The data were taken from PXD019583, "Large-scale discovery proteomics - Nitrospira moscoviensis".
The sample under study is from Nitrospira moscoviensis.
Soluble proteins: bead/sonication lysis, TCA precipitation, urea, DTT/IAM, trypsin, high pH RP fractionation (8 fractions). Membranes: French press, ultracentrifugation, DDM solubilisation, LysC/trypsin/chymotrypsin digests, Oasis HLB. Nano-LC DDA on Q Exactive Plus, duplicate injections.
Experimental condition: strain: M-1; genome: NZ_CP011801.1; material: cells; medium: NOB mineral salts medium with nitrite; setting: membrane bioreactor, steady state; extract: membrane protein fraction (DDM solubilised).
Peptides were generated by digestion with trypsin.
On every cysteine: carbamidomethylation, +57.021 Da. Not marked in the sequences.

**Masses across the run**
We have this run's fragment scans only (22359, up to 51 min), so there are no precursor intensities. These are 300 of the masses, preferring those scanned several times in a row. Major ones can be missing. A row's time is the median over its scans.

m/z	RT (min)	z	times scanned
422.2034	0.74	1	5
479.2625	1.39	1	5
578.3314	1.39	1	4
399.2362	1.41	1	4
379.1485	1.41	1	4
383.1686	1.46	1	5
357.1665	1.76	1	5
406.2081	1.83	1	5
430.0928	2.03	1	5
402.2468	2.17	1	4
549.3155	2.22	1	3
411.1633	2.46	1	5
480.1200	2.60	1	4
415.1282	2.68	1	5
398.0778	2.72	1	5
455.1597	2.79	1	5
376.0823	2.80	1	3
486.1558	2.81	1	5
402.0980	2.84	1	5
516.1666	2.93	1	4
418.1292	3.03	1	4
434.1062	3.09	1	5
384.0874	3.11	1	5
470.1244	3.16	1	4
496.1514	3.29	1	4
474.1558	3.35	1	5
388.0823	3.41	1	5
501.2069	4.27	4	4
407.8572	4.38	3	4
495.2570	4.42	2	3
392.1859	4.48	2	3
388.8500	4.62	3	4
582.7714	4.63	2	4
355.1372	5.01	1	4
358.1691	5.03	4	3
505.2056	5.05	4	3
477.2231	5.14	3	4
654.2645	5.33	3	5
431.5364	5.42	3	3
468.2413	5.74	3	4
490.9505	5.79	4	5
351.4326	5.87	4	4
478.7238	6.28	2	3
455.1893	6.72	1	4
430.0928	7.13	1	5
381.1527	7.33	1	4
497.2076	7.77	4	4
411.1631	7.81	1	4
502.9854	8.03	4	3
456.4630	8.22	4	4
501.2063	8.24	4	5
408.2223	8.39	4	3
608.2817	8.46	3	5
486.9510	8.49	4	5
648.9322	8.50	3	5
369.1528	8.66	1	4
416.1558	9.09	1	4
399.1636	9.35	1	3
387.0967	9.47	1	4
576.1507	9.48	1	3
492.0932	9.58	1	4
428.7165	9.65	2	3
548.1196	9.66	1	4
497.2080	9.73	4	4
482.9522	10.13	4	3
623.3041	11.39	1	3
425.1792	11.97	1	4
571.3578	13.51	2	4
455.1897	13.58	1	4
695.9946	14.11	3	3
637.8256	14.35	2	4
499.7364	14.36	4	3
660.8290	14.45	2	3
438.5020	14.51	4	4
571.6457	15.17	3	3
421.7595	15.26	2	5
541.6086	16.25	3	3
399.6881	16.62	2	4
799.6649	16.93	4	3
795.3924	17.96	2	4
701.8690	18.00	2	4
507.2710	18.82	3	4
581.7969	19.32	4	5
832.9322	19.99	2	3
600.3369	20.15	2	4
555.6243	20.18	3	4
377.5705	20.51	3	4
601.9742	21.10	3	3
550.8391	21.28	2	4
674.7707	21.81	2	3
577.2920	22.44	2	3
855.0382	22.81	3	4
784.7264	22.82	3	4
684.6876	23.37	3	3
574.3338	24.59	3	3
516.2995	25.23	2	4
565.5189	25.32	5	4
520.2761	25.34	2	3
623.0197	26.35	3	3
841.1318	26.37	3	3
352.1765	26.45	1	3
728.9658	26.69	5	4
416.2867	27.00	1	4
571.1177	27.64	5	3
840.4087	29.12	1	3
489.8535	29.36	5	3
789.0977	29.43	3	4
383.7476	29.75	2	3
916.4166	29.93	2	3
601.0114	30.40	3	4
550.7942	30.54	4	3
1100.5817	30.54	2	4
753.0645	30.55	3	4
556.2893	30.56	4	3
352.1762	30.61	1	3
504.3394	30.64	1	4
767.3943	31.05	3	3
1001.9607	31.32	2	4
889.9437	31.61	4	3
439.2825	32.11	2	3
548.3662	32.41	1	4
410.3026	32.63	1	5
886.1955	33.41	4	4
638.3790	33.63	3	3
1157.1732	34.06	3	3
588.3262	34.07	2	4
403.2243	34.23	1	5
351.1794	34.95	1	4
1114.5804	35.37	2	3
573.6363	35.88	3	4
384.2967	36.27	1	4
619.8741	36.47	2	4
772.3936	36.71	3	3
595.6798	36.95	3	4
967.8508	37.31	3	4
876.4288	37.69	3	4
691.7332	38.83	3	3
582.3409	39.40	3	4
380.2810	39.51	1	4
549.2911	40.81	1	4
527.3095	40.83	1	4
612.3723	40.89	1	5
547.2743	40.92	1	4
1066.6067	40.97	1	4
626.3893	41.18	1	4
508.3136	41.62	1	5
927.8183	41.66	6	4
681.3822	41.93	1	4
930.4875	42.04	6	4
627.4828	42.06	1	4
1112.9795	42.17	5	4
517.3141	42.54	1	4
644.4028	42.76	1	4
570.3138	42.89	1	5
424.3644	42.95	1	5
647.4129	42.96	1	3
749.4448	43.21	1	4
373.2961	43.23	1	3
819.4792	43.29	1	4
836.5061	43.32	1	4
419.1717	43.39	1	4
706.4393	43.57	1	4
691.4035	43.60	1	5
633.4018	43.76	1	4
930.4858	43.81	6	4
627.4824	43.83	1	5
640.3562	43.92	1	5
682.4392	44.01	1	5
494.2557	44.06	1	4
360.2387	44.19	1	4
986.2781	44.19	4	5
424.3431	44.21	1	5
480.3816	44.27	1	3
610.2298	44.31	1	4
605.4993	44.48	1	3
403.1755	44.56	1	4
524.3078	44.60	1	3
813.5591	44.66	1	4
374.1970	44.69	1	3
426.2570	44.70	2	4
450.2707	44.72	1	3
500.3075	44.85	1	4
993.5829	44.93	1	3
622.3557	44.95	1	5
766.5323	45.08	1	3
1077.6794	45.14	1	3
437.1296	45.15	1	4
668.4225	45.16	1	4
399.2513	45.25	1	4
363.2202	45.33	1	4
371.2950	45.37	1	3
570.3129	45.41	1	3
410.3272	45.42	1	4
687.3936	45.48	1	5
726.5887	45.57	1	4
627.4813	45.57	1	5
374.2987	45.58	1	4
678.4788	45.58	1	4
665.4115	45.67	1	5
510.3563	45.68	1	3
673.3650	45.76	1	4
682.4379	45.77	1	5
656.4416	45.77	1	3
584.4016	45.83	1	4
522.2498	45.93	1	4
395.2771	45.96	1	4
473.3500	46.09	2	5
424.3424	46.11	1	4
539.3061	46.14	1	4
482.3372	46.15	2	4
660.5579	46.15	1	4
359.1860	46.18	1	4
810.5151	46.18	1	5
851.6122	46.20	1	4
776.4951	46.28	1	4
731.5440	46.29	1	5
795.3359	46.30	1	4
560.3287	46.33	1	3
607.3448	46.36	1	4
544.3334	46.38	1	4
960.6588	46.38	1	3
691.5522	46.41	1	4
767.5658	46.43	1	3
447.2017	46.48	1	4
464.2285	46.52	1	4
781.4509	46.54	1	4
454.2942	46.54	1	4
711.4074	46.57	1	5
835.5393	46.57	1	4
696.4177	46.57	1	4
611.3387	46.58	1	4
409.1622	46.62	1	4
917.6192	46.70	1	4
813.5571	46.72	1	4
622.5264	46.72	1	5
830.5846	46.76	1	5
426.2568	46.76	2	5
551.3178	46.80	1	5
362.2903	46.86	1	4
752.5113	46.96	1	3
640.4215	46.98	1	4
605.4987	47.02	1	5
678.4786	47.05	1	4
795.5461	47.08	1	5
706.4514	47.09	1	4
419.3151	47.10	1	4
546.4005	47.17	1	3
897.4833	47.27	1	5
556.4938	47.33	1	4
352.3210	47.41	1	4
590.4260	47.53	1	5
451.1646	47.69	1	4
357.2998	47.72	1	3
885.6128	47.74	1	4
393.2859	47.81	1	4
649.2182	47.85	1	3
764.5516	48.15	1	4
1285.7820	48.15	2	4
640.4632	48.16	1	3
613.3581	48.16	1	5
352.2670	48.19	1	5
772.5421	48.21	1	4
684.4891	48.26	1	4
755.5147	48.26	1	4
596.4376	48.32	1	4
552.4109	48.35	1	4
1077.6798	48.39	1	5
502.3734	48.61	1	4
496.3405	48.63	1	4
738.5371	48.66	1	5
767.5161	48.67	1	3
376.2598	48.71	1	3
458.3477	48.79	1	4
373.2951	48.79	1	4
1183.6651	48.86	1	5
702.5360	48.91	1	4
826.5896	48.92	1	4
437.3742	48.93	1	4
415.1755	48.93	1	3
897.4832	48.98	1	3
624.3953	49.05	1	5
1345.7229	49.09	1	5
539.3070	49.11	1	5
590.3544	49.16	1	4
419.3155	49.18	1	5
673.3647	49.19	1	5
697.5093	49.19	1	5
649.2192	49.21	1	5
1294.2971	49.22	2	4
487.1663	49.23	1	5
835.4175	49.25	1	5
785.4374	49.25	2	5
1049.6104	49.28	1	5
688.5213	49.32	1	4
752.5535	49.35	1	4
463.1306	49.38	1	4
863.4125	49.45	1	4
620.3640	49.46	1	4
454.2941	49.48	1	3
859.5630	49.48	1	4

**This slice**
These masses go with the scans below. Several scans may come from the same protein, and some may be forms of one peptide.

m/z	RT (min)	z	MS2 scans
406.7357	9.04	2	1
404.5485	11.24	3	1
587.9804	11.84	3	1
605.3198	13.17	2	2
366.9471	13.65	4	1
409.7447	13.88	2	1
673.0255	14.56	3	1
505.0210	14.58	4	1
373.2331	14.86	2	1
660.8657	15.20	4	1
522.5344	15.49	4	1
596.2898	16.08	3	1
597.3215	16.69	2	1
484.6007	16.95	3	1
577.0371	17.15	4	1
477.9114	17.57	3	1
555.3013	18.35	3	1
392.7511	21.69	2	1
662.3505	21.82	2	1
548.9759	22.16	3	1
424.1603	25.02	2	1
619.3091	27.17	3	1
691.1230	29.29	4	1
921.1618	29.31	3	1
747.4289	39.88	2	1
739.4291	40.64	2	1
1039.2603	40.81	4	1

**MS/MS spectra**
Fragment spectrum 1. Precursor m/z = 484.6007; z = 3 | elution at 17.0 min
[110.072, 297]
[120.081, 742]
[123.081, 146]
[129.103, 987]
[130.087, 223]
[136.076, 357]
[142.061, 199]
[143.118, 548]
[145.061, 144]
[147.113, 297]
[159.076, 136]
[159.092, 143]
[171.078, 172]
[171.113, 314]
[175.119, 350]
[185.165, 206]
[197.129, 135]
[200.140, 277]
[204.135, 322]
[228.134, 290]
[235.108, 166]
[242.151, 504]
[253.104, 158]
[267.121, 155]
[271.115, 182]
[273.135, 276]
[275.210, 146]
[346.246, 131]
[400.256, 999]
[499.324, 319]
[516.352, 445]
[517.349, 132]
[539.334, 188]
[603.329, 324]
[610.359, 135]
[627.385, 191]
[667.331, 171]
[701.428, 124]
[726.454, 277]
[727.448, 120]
Peak assignments: 147.113 is y1, 275.210 is y2, 346.246 is y3, 516.352 is y5, 145.061 is b2, 129.103 is y1-H2O, 130.087 is y1-NH3, 499.324 is y5-NH3, 726.454 is y7-NH3, 242.151 is int. GLA, 120.081 is imm(F)
Matches: {"GSTSATGFNIGLAKK": 0.90}

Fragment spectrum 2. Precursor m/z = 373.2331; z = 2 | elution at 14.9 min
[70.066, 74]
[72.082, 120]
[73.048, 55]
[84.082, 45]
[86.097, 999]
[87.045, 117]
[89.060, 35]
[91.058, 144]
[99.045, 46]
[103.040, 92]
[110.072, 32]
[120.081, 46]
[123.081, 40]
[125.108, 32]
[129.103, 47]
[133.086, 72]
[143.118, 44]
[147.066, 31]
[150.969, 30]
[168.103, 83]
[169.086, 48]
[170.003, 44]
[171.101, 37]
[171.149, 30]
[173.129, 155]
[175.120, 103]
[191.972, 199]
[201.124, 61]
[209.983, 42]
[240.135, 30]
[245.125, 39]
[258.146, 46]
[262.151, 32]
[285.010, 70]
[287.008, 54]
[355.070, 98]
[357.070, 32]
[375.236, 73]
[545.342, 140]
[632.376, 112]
Peak assignments: 175.120 is y1, 262.151 is y2, 375.236 is y3, 545.342 is y5, 632.376 is y6, 201.124 is b2, 258.146 is b3, 245.125 is y2-NH3, 240.135 is b3-H2O, 173.129 is a2, 86.097 is imm(L/I)
Matches: {"LSGLLSR": 0.99}

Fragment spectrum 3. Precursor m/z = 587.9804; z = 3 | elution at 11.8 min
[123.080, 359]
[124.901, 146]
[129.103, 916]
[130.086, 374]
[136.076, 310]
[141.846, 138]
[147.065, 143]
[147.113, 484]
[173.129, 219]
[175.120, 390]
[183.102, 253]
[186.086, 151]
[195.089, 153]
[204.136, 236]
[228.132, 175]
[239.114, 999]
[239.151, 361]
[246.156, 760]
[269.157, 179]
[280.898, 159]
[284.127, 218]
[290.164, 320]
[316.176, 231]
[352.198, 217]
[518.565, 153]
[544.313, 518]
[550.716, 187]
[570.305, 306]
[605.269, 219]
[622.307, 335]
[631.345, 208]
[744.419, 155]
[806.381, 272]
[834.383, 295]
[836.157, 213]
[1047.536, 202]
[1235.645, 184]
Peak assignments: 147.113 is y1, 544.313 is y6, 631.345 is y7, 316.176 is y7++, 744.419 is y8, 622.307 is b6, 129.103 is y1-H2O, 130.086 is y1-NH3, 239.114 is b5-NH3++, 284.127 is int. PEG
Matches: {"KGHGNQPEGILSPGGSVK": 0.90}

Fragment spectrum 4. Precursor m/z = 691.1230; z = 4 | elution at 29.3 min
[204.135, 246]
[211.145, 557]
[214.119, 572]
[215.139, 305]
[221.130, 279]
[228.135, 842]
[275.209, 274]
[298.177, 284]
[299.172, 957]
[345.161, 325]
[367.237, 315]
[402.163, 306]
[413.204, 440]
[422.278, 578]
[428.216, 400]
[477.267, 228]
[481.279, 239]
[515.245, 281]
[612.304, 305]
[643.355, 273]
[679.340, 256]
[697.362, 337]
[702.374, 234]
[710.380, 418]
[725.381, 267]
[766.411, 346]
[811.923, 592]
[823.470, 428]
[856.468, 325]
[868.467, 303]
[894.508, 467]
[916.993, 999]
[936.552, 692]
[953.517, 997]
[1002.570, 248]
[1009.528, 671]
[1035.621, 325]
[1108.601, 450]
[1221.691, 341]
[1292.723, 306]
Peak assignments: 275.209 is y2, 422.278 is y3, 766.411 is y6, 894.508 is y7, 1009.528 is y8, 1108.601 is y9, 1221.691 is y10, 1292.723 is y11, 811.923 is y14++, 868.467 is y15++, 916.993 is y16++, 228.135 is b2, 299.172 is b3, 211.145 is int. PL, 215.139 is int. LT, 298.177 is int. PLS, 402.163 is int. SDQA, 413.204 is int. PLSD, 428.216 is int. NALE, 612.304 is int. PLSDQA
Matches: {"INALESSLTPLSDQALVDKTQDFKK": 0.98}

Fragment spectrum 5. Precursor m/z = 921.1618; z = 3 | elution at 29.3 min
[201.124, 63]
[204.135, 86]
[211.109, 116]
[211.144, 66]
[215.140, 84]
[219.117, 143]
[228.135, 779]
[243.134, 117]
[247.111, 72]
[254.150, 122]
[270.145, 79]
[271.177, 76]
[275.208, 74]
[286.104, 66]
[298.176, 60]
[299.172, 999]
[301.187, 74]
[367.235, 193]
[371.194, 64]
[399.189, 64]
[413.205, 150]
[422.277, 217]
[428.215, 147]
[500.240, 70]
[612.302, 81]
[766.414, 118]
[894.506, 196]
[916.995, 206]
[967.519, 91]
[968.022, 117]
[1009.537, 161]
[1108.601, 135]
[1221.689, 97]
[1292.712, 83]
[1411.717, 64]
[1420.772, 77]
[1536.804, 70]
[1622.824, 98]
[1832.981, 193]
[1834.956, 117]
The same neutral mass as scan 4, at another charge and at about the same time. Recurring here: that scan's y3, y6, y7, y8, y9, y10, y11 and y16++.
Peak assignments: 275.208 is y2, 422.277 is y3, 766.414 is y6, 894.506 is y7, 1009.537 is y8, 1108.601 is y9, 1221.689 is y10, 1292.712 is y11, 1420.772 is y12, 1832.981 is y16, 916.995 is y16++, 967.519 is y17++, 228.135 is b2, 299.172 is b3, 211.109 is b2-NH3, 271.177 is a3, 201.124 is int. SL, 211.144 is int. PL, 215.140 is int. LT, 243.134 is int. LE, 298.176 is int. PLS, 413.205 is int. PLSD, 428.215 is int. NALE, 612.302 is int. PLSDQA, 968.022 is y17++ M+1
Matches: {"INALESSLTPLSDQALVDKTQDFKK": 0.98}

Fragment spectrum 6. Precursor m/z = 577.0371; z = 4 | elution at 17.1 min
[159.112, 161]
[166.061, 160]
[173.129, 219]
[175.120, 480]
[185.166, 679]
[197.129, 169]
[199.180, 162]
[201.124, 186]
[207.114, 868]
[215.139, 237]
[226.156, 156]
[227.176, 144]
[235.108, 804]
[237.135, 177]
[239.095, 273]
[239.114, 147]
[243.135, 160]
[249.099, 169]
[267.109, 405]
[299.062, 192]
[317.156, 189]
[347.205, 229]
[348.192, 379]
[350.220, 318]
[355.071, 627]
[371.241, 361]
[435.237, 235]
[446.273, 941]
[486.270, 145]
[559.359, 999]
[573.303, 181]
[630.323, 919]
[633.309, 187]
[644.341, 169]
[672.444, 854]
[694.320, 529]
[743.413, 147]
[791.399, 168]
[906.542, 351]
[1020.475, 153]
Peak assignments: 175.120 is y1, 435.237 is y3, 694.320 is y6, 350.220 is b3, 371.241 is y3-CH4SO, 486.270 is y4-CH4SO, 573.303 is y5-CH4SO, 630.323 is y6-CH4SO, 185.166 is a2
Matches: {"LVHEGYERKEQELGSDLM(+15.99)R": 0.60, "something unlisted": 0.40}

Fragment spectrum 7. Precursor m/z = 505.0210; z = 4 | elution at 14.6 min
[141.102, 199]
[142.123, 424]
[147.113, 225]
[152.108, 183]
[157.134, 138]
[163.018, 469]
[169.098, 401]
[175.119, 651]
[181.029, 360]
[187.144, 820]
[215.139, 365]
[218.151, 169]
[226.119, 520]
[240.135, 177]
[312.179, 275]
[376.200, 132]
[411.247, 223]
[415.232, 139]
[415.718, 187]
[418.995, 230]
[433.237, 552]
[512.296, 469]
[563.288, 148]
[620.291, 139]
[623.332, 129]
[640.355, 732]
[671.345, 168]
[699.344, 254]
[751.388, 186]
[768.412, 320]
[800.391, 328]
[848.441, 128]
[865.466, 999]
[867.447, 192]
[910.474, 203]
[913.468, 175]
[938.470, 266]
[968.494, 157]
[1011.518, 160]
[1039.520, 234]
Peak assignments: 175.119 is y1, 312.179 is y2, 411.247 is y3, 512.296 is y4, 640.355 is y5, 768.412 is y6, 865.466 is y7, 433.237 is y7++, 215.139 is b2, 913.468 is b8, 623.332 is y5-NH3, 751.388 is y6-NH3, 376.200 is y6-NH3++, 848.441 is y7-NH3, 187.144 is a2, 141.102 is int. PA-CO, 169.098 is int. PA, 226.119 is int. PQ, 240.135 is int. PAA
Matches: {"LTLNRGEEPAAPQQTVHR": 0.99}

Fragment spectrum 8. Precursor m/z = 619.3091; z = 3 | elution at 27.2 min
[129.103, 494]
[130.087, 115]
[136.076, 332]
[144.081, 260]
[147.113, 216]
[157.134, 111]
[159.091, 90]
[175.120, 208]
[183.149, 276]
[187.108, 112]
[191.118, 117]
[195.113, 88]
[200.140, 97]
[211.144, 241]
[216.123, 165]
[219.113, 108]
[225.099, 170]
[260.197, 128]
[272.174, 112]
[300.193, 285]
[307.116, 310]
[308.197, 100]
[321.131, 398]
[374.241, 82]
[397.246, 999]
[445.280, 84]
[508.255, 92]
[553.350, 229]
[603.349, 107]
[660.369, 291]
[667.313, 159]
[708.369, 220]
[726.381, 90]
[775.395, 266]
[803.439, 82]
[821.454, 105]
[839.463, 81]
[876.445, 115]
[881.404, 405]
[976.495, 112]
Peak assignments: 147.113 is y1, 260.197 is y2, 374.241 is y3, 445.280 is y4, 603.349 is y6, 660.369 is y7, 775.395 is y8, 876.445 is y9, 667.313 is b5, 881.404 is b7, 129.103 is y1-H2O, 130.087 is y1-NH3
Matches: {"KFEFDVDVTDGGTANLK": 0.99}

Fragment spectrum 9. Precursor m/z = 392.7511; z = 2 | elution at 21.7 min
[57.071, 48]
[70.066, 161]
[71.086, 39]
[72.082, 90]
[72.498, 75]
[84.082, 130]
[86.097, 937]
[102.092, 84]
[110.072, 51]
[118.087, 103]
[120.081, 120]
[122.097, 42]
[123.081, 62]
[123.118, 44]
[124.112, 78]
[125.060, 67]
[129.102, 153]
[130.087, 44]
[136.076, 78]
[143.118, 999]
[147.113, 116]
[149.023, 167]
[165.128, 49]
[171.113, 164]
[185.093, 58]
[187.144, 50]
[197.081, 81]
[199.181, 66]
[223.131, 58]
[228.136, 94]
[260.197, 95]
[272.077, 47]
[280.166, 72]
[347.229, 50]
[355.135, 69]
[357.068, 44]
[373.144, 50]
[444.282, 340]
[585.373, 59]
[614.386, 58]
Peak assignments: 147.113 is y1, 260.197 is y2, 347.229 is y3, 444.282 is y4, 614.386 is y6, 171.113 is b2, 228.136 is b3, 129.102 is y1-H2O, 130.087 is y1-NH3, 143.118 is a2, 185.093 is int. PS, 70.066 is imm(P), 84.082 is imm(K-NH3), 86.097 is imm(L/I)
Matches: {"GLGIPSLK": 0.99}

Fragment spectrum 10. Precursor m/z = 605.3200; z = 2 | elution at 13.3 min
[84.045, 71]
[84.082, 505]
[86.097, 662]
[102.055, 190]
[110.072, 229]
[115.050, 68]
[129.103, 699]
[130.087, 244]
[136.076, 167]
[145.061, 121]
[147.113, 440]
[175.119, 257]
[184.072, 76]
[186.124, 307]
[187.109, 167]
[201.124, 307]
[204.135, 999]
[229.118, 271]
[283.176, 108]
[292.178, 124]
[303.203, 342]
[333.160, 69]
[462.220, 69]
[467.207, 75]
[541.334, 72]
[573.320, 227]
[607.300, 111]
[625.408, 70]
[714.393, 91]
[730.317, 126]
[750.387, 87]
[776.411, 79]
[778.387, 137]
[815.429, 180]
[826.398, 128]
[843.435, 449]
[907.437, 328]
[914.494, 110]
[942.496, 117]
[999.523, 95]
Peak assignments: 147.113 is y1, 204.135 is y2, 303.203 is y3, 467.207 is b3, 333.160 is b5++, 778.387 is b6, 907.437 is b7, 129.103 is y1-H2O, 130.087 is y1-NH3, 186.124 is y2-H2O, 187.109 is y2-NH3, 714.393 is b6-CH4SO, 843.435 is b7-CH4SO, 999.523 is b9-CH4SO, 292.178 is a2, 573.320 is prec-CH4SO++, 201.124 is int. EV-CO, 229.118 is int. EV, 84.045 is imm(E-H2O), 84.082 is imm(K-NH3), 86.097 is imm(L/I), 102.055 is imm(E), 136.076 is imm(Y)
Matches: {"RYM(+15.99)PTIEVGK": 0.99}

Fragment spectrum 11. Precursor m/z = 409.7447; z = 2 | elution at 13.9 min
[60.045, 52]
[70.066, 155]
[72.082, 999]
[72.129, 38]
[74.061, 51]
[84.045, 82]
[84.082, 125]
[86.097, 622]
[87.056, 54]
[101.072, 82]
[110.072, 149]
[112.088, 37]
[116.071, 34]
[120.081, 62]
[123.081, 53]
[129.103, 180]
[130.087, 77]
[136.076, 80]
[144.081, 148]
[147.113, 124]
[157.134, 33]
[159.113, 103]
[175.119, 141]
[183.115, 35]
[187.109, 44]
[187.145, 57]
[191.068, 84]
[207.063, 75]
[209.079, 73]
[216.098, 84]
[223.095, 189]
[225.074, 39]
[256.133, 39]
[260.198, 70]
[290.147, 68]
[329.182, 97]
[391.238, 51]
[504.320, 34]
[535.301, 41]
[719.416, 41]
Peak assignments: 147.113 is y1, 260.198 is y2, 391.238 is y3, 504.320 is y4, 719.416 is y6, 187.109 is b2, 129.103 is y1-H2O, 130.087 is y1-NH3, 159.113 is a2, 216.098 is int. SQ, 329.182 is int. SQL, 60.045 is imm(S), 72.082 is imm(V), 84.045 is imm(Q-NH3), 84.082 is imm(K-NH3), 86.097 is imm(L/I), 101.072 is imm(Q)
Matches: {"VSQLMLK": 0.99}

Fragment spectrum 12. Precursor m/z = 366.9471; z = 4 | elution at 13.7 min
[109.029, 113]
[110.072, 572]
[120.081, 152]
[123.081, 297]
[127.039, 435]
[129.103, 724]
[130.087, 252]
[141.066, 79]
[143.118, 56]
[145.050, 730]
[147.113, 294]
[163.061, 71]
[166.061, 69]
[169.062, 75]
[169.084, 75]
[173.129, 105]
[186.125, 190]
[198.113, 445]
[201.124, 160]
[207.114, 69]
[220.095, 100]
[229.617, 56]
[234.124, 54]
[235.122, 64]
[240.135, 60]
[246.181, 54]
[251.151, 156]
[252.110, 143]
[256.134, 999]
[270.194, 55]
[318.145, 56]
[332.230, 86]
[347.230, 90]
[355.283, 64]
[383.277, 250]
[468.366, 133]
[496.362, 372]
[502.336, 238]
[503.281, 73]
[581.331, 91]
Peak assignments: 147.113 is y1, 246.181 is y2, 347.230 is y3, 581.331 is y5, 240.135 is y6+++, 129.103 is y1-H2O, 130.087 is y1-NH3, 169.062 is b2-H2O, 110.072 is imm(H), 120.081 is imm(F)
Matches: {"EGVLHNPHSFTVK": 0.90}
Probably co-isolated: RIILVGLGKK (3+, m/z 366.26): 270.194 is b2, 332.230 is y3, 383.277 is b3, 496.362 is b4, 502.336 is y5

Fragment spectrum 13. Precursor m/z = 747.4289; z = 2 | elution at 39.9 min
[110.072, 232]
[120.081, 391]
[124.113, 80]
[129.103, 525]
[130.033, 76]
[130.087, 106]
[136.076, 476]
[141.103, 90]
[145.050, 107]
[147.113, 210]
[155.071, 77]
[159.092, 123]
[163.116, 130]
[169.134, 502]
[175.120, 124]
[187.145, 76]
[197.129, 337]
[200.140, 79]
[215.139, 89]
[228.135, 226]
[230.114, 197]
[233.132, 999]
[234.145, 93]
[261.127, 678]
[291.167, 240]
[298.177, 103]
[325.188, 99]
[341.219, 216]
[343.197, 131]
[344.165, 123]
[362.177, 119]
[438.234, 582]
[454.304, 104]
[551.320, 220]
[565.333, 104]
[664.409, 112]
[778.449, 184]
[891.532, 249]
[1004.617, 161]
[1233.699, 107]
Peak assignments: 147.113 is y1, 234.145 is y2, 291.167 is y3, 438.234 is y4, 551.320 is y5, 664.409 is y6, 778.449 is y7, 891.532 is y8, 1004.617 is y9, 261.127 is b2, 362.177 is b3, 129.103 is y1-H2O, 130.087 is y1-NH3, 197.129 is b2-CH4SO, 298.177 is b3-CH4SO, 344.165 is b3-H2O, 233.132 is a2, 187.145 is int. LT-CO, 200.140 is int. LN-CO, 215.139 is int. LT, 228.135 is int. LN, 230.114 is int. TQ, 325.188 is int. LTQ-H2O, 341.219 is int. LLN, 343.197 is int. LTQ, 454.304 is int. LLNL, 120.081 is imm(F)
Matches: {"M(+15.99)LTQLLNLIFGSK": 0.99}

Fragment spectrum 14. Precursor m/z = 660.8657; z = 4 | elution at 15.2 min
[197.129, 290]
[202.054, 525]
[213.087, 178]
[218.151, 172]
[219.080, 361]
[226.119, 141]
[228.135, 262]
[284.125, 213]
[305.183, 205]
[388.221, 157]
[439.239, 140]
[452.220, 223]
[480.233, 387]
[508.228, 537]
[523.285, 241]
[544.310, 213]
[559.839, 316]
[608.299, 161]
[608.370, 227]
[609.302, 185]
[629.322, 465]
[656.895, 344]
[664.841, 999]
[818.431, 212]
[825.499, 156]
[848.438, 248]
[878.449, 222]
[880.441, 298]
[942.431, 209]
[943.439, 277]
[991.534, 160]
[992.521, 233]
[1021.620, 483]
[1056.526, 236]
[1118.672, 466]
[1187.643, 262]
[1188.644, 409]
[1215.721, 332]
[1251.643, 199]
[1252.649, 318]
Peak assignments: 825.499 is y7, 1021.620 is y9, 1118.672 is y10, 559.839 is y10++, 1215.721 is y11, 608.370 is y11++, 656.895 is y12++, 228.135 is b2, 439.239 is b8++, 523.285 is b10++, 629.322 is b12++, 664.841 is b13++, 226.119 is int. GPA, 284.125 is int. EGP, 480.233 is int. RHEG
Matches: {"VQAVRHEGPAPDAPPPPVISRPQPK": 0.90}

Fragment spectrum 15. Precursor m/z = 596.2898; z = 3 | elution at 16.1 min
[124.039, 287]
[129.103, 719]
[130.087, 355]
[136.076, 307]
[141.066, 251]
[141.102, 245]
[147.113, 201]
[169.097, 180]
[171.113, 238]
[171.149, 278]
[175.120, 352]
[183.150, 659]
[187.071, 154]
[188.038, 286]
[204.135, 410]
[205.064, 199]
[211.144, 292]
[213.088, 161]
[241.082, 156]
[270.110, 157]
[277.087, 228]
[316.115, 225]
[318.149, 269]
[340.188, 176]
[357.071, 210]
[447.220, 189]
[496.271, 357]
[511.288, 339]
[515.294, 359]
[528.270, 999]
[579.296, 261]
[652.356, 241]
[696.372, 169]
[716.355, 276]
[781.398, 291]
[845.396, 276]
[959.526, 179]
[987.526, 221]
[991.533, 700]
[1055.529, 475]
Peak assignments: 175.120 is y1, 579.296 is y5, 716.355 is y6, 845.396 is y7, 1055.529 is y9, 528.270 is y9++, 171.113 is b2, 318.149 is b3, 515.294 is y5-CH4SO, 652.356 is y6-CH4SO, 781.398 is y7-CH4SO, 991.533 is y9-CH4SO, 496.271 is y9-CH4SO++, 316.115 is int. EEG, 340.188 is int. PIE
Matches: {"LGM(+15.99)EEGVPIEHGM(+15.99)VTR": 0.90}

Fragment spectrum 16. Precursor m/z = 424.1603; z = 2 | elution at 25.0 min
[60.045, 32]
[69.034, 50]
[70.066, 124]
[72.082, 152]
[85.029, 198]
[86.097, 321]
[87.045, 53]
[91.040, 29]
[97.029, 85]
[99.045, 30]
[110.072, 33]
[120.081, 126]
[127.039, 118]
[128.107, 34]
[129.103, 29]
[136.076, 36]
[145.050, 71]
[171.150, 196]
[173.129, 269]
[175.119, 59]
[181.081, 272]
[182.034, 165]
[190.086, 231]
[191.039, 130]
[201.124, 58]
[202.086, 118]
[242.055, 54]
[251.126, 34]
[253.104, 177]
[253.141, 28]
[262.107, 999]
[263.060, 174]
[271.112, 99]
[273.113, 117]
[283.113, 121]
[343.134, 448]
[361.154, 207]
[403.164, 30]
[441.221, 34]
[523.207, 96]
Peak assignments: none
Matches: no reliable match

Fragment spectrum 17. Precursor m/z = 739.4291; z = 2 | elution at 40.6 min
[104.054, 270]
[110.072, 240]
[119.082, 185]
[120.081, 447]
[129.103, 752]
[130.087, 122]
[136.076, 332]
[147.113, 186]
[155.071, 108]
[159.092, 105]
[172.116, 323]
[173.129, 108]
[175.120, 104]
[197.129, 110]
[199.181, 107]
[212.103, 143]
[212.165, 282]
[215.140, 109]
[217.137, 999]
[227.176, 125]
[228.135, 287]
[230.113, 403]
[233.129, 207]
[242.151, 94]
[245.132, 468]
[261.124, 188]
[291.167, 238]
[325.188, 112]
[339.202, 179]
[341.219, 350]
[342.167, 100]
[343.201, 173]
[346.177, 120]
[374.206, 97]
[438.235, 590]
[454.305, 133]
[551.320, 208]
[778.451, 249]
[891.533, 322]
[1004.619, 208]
Relative to scan 13, the neutral mass is about 16.00 Da lighter. The peaks in common include that scan's y1, y3, y4, y5, y7, y8 and y9. Moved by the same mass: that scan's b2 to 245.132, b3 to 346.177.
Peak assignments: 147.113 is y1, 291.167 is y3, 438.235 is y4, 551.320 is y5, 778.451 is y7, 891.533 is y8, 1004.619 is y9, 245.132 is b2, 346.177 is b3, 129.103 is y1-H2O, 130.087 is y1-NH3, 217.137 is a2, 197.129 is int. LT-H2O, 199.181 is int. LL-CO, 212.103 is int. TQ-H2O, 215.140 is int. LT, 227.176 is int. LL, 228.135 is int. LN, 230.113 is int. TQ, 242.151 is int. QL, 325.188 is int. LTQ-H2O, 341.219 is int. LLN, 343.201 is int. LTQ, 454.305 is int. LLNL, 104.054 is imm(M), 120.081 is imm(F)
Matches: {"MLTQLLNLIFGSK": 0.99}

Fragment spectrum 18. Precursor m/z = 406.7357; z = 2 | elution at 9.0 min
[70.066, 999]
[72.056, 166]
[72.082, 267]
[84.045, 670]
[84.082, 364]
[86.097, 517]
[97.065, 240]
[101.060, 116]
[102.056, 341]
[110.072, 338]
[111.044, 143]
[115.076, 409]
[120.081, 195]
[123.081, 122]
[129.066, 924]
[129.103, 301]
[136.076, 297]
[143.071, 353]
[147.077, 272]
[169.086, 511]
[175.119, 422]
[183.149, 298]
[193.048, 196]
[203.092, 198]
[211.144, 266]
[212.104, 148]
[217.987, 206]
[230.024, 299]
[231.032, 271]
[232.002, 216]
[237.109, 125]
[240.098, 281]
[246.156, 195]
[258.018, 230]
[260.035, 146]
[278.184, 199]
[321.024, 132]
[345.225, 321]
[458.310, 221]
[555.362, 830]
Peak assignments: 175.119 is y1, 246.156 is y2, 345.225 is y3, 458.310 is y4, 555.362 is y5, 278.184 is y5++, 240.098 is b2-H2O, 102.056 is a1, 70.066 is imm(P), 72.082 is imm(V), 84.045 is imm(E-H2O), 86.097 is imm(L/I)
Matches: {"EQPLVAR": 0.99}

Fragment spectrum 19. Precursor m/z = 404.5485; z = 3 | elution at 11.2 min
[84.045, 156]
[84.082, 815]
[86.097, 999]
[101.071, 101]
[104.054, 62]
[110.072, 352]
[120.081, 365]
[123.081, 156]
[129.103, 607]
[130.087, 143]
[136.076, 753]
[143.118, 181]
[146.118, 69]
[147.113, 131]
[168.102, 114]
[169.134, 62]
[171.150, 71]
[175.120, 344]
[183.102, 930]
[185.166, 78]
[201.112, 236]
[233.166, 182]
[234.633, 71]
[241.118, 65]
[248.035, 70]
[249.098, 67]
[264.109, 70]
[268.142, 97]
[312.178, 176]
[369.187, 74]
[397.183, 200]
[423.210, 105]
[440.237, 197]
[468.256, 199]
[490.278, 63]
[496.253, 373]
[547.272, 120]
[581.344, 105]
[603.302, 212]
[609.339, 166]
Peak assignments: 175.120 is y1, 312.178 is y2, 440.237 is y3, 603.302 is y4, 268.142 is b2, 397.183 is b3, 496.253 is b4, 609.339 is b5, 423.210 is y3-NH3, 84.045 is a1, 369.187 is a3, 468.256 is a4, 581.344 is a5, 86.097 is imm(L/I), 101.071 is imm(Q), 110.072 is imm(H), 136.076 is imm(Y)
Matches: {"(-17.03)-QREVIYQHR": 0.99}

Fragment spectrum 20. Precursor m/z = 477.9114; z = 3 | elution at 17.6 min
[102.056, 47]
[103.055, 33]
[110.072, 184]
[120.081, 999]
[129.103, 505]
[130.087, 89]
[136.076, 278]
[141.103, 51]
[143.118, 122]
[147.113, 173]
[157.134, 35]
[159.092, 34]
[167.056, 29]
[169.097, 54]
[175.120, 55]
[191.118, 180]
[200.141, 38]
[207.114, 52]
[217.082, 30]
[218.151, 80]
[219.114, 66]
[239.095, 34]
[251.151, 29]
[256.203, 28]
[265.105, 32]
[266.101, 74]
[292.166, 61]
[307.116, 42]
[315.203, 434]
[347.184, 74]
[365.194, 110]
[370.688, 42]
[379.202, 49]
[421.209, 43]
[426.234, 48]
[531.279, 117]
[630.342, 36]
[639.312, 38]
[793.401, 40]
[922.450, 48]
Peak assignments: 147.113 is y1, 218.151 is y2, 315.203 is y3, 531.279 is y5, 630.342 is y6, 793.401 is y7, 922.450 is y8, 219.114 is b2, 639.312 is b5, 129.103 is y1-H2O, 130.087 is y1-NH3, 200.141 is y2-H2O, 426.234 is y4-H2O, 191.118 is a2, 141.103 is int. PA-CO, 169.097 is int. PA, 217.082 is int. SE, 292.166 is int. YK, 421.209 is int. YKE, 102.056 is imm(E), 120.081 is imm(F), 136.076 is imm(Y)
Matches: {"FAYKEYVSEPAK": 0.99}

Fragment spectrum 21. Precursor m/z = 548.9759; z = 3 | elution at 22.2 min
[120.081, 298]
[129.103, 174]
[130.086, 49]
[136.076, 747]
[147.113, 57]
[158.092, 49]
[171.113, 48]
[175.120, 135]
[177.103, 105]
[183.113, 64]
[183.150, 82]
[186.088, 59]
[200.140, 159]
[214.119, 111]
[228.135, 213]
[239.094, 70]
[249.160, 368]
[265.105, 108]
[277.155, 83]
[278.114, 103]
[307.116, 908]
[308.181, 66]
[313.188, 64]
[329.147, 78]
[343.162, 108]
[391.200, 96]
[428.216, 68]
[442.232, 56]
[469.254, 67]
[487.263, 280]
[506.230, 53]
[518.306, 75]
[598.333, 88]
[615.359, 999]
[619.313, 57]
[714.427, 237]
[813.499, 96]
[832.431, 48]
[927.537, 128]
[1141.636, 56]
Peak assignments: 147.113 is y1, 518.306 is y4, 615.359 is y5, 308.181 is y5++, 714.427 is y6, 813.499 is y7, 927.537 is y8, 1141.636 is y10, 277.155 is b2, 391.200 is b3, 619.313 is b5, 832.431 is b7, 129.103 is y1-H2O, 130.086 is y1-NH3, 598.333 is y5-NH3, 487.263 is b4-NH3, 249.160 is a2, 200.140 is int. NL-CO, 214.119 is int. VN, 228.135 is int. NL, 278.114 is int. YN, 313.188 is int. VNV, 329.147 is int. DVN, 343.162 is int. NLD, 428.216 is int. DVNV, 442.232 is int. NLDV, 469.254 is int. PTNR, 506.230 is int. YNLD, 136.076 is imm(Y)
Matches: {"IYNLDVNVVPTNRK": 0.99}

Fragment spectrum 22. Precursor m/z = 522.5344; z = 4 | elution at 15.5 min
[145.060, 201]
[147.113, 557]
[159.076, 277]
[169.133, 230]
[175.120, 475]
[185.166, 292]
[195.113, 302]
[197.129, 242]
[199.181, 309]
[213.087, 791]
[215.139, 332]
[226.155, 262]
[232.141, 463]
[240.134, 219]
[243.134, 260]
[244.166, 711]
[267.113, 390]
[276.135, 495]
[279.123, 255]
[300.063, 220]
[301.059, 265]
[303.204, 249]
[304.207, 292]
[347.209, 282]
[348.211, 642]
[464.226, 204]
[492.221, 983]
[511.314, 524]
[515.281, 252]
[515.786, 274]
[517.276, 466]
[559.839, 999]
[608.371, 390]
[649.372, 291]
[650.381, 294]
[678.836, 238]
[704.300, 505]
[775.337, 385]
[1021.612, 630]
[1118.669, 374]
Relative to scan 14, the neutral mass is about 553.33 Da lighter. Shared peaks include scan 14's y9, y10, y10++ and y11++.
Peak assignments: 147.113 is y1, 244.166 is y2, 1021.612 is y9, 511.314 is y9++, 1118.669 is y10, 559.839 is y10++, 608.371 is y11++, 267.113 is b2, 492.221 is b5, 704.300 is b7, 775.337 is b8, 226.155 is y2-H2O, 464.226 is a5, 169.133 is int. PV-CO, 195.113 is int. PP, 197.129 is int. PV, 213.087 is int. PD
Matches: {"HEGPAPDAPPPPVISRPQPK": 0.90}

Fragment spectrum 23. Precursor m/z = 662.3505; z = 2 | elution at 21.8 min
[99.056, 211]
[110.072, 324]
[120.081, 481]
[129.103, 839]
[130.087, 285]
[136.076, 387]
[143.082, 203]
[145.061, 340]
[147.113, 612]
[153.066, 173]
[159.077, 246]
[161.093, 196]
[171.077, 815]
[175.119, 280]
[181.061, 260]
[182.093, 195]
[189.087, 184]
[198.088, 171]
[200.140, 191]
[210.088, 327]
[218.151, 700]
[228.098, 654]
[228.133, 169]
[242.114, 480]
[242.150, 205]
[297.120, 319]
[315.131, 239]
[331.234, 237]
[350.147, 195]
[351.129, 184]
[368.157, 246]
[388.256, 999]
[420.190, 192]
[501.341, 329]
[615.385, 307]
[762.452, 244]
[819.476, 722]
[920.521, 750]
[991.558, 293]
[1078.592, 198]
Compared with scan 1, the neutral mass is about 128.09 Da lighter. The peaks in common include scan 1's b2 and y1. Shifted by that mass: scan 1's y3 to 218.151 (y2 here), y5 to 388.256 (y4 here).
Peak assignments: 147.113 is y1, 218.151 is y2, 331.234 is y3, 388.256 is y4, 501.341 is y5, 615.385 is y6, 762.452 is y7, 819.476 is y8, 920.521 is y9, 991.558 is y10, 1078.592 is y11, 145.061 is b2, 129.103 is y1-H2O, 130.087 is y1-NH3, 200.140 is y2-H2O, 228.098 is b3-H2O, 315.131 is b4-H2O, 159.077 is int. SA, 161.093 is int. ST-CO, 171.077 is int. ST-H2O, 189.087 is int. ST, 228.133 is int. NI, 242.150 is int. GLA, 420.190 is int. TGFN, 120.081 is imm(F)
Matches: {"GSTSATGFNIGLAK": 0.99}

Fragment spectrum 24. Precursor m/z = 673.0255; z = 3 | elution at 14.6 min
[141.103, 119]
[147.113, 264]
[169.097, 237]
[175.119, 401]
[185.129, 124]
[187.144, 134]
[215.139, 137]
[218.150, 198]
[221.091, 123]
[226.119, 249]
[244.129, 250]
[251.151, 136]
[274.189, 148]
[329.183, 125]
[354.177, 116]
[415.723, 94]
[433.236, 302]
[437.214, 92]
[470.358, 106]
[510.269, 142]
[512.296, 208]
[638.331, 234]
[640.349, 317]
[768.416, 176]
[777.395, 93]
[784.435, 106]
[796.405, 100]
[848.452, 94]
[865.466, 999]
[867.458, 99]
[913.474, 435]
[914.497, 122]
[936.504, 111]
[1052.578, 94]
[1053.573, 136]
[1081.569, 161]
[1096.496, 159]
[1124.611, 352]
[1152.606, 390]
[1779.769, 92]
The same neutral mass as scan 7, in a different charge state and at about the same time. The peaks in common include that scan's b2, b8, y1, y4, y5, y6, y7 and y7++.
Peak assignments: 175.119 is y1, 512.296 is y4, 640.349 is y5, 768.416 is y6, 865.466 is y7, 433.236 is y7++, 936.504 is y8, 215.139 is b2, 784.435 is b7, 913.474 is b8, 1081.569 is b10, 1152.606 is b11, 187.144 is a2, 1053.573 is a10, 1124.611 is a11, 141.103 is int. PA-CO, 169.097 is int. PA, 226.119 is int. PQ, 329.183 is int. TLN, 354.177 is int. PQQ
Matches: {"LTLNRGEEPAAPQQTVHR": 0.99}

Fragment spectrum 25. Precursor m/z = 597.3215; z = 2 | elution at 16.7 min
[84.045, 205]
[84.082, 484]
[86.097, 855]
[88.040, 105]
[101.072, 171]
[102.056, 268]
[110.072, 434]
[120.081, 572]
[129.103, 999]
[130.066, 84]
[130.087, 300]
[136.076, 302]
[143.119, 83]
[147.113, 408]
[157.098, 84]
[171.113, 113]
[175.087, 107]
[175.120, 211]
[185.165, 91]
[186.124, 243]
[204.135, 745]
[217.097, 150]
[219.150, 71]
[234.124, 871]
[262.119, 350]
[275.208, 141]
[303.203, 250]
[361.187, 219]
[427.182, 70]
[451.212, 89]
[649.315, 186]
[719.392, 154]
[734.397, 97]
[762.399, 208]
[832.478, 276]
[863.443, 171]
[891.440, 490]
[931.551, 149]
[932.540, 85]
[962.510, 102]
Relative to scan 10, this peptide measures about 16.00 Da lighter. Shared peaks include scan 10's y1, y2 and y3. Moved by the same mass: that scan's b3 to 451.212, b6 to 762.399, b7 to 891.440.
Peak assignments: 147.113 is y1, 204.135 is y2, 303.203 is y3, 451.212 is b3, 649.315 is b5, 762.399 is b6, 891.440 is b7, 129.103 is y1-H2O, 130.087 is y1-NH3, 186.124 is y2-H2O, 863.443 is a7, 84.045 is imm(E-H2O), 84.082 is imm(K-NH3), 86.097 is imm(L/I), 102.056 is imm(E), 136.076 is imm(Y)
Matches: {"RYMPTIEVGK": 0.99}
Probably co-isolated: NFVLDETVKK (2+, m/z 596.84): 262.119 is b2, 275.208 is y2, 361.187 is b3, 719.392 is y6, 832.478 is y7, 931.551 is y8

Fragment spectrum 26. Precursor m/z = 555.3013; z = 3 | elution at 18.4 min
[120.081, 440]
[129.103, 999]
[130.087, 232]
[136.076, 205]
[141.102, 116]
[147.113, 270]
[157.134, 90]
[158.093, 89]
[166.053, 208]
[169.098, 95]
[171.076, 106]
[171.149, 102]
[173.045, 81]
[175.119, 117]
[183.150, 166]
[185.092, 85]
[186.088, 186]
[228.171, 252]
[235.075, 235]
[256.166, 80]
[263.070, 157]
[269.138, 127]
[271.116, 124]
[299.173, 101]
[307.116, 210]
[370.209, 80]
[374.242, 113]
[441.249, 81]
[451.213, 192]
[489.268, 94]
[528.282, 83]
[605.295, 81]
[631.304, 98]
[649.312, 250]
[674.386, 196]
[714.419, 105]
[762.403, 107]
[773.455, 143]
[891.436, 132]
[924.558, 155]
Relative to scan 25, this peptide measures about 470.25 Da heavier. Recurring here: that scan's b3, b5, b6, b7 and y1. Moved by the same mass: that scan's y2 to 674.386 (y7 here), y3 to 773.455 (y8 here).
Peak assignments: 147.113 is y1, 374.242 is y4, 489.268 is y5, 674.386 is y7, 773.455 is y8, 451.213 is b3, 649.312 is b5, 762.403 is b6, 891.436 is b7, 129.103 is y1-H2O, 130.087 is y1-NH3, 631.304 is b5-H2O, 136.076 is imm(Y)
Matches: {"RYMPTIEVGKDGGLK": 0.99}

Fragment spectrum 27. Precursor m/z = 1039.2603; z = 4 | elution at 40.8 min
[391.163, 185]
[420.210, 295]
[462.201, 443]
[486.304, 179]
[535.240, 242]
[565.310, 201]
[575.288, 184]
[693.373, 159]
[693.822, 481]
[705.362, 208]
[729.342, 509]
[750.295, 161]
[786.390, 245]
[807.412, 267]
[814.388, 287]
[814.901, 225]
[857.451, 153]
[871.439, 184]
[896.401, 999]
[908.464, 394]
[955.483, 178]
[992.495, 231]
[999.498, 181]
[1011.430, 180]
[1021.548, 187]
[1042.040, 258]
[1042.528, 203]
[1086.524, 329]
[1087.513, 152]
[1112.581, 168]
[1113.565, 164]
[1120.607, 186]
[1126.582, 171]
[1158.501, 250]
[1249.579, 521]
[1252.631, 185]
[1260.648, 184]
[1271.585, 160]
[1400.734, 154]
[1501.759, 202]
Peak assignments: 420.210 is y4, 535.240 is y5, 896.401 is y8, 1011.430 is y9, 1158.501 is y10, 1271.585 is y11, 1086.524 is b9, 1249.579 is b10, 693.822 is b11++, 729.342 is b12++, 814.388 is b14++, 992.495 is b18++, 1042.040 is b19++, 955.483 is b17-NH3++
Matches: {"RDAQWMGQLYHALGLSVGVIQHDASFLFDPTYDASDK with an M+2 precursor": 0.90}

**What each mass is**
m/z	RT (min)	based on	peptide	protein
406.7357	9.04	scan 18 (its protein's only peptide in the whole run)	EQPLVAR	Teneurin NHL domain-containing protein (A0A0K2GGC8) (rests on one peptide)
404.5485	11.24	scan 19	(-17.03)-QREVIYQHR	secA
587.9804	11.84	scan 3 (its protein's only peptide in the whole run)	KGHGNQPEGILSPGGSVK	Multi-ubiquitin domain-containing protein (A0A0K2GAN8) (rests on one peptide)
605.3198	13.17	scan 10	RYM(+15.99)PTIEVGK	Rhamnogalacturonan lyase domain-containing protein (A0A0K2GHF5)
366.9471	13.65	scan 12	EGVLHNPHSFTVK	Rhamnogalacturonan lyase domain-containing protein (A0A0K2GHF5)
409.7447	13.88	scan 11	VSQLMLK	secA
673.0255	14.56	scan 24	LTLNRGEEPAAPQQTVHR	secA
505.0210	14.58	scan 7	LTLNRGEEPAAPQQTVHR	secA
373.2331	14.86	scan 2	LSGLLSR	secA
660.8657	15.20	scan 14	VQAVRHEGPAPDAPPPPVISRPQPK	secA
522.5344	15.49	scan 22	HEGPAPDAPPPPVISRPQPK	secA
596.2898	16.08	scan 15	LGM(+15.99)EEGVPIEHGM(+15.99)VTR	secA
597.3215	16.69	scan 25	RYMPTIEVGK	Rhamnogalacturonan lyase domain-containing protein (A0A0K2GHF5)
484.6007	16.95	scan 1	GSTSATGFNIGLAKK	Rhamnogalacturonan lyase domain-containing protein (A0A0K2GHF5)
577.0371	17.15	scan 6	LVHEGYERKEQELGSDLM(+15.99)R (uncertain)	secA, if the peptide is right
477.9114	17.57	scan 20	FAYKEYVSEPAK	porB
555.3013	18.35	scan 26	RYMPTIEVGKDGGLK	Rhamnogalacturonan lyase domain-containing protein (A0A0K2GHF5)
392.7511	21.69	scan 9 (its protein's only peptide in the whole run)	GLGIPSLK	dnaJ (rests on one peptide)
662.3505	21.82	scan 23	GSTSATGFNIGLAK	Rhamnogalacturonan lyase domain-containing protein (A0A0K2GHF5)
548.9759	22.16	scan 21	IYNLDVNVVPTNRK	secA
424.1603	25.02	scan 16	unknown	-
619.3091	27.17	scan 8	KFEFDVDVTDGGTANLK	Rhamnogalacturonan lyase domain-containing protein (A0A0K2GHF5)
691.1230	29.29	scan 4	INALESSLTPLSDQALVDKTQDFKK	secA
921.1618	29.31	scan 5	INALESSLTPLSDQALVDKTQDFKK	secA
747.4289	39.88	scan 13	M(+15.99)LTQLLNLIFGSK	secA
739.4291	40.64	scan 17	MLTQLLNLIFGSK	secA
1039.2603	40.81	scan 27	RDAQWMGQLYHALGLSVGVIQHDASFLFDPTYDASDK with an M+2 precursor	secA

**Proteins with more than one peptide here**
- Scans 1, 8, 10, 12, 23, 25 and 26: 6 peptides of Rhamnogalacturonan lyase domain-containing protein (NITMOv2_3655, A0A0K2GHF5). These scans cover residues 70-84, 143-170 and 245-261 of its 265 residues.
- Scans 2, 4, 5, 7, 11, 13, 14, 15, 17, 19, 21, 22, 24 and 27: 11 peptides of Protein translocase subunit SecA (secA, A0A0K2G7Q5). These scans cover residues 1-13, 28-52, 138-174, 405-418, 466-472, 612-634, 664-672 and 840-882 of its 907 residues. Scan 6 may belong here too.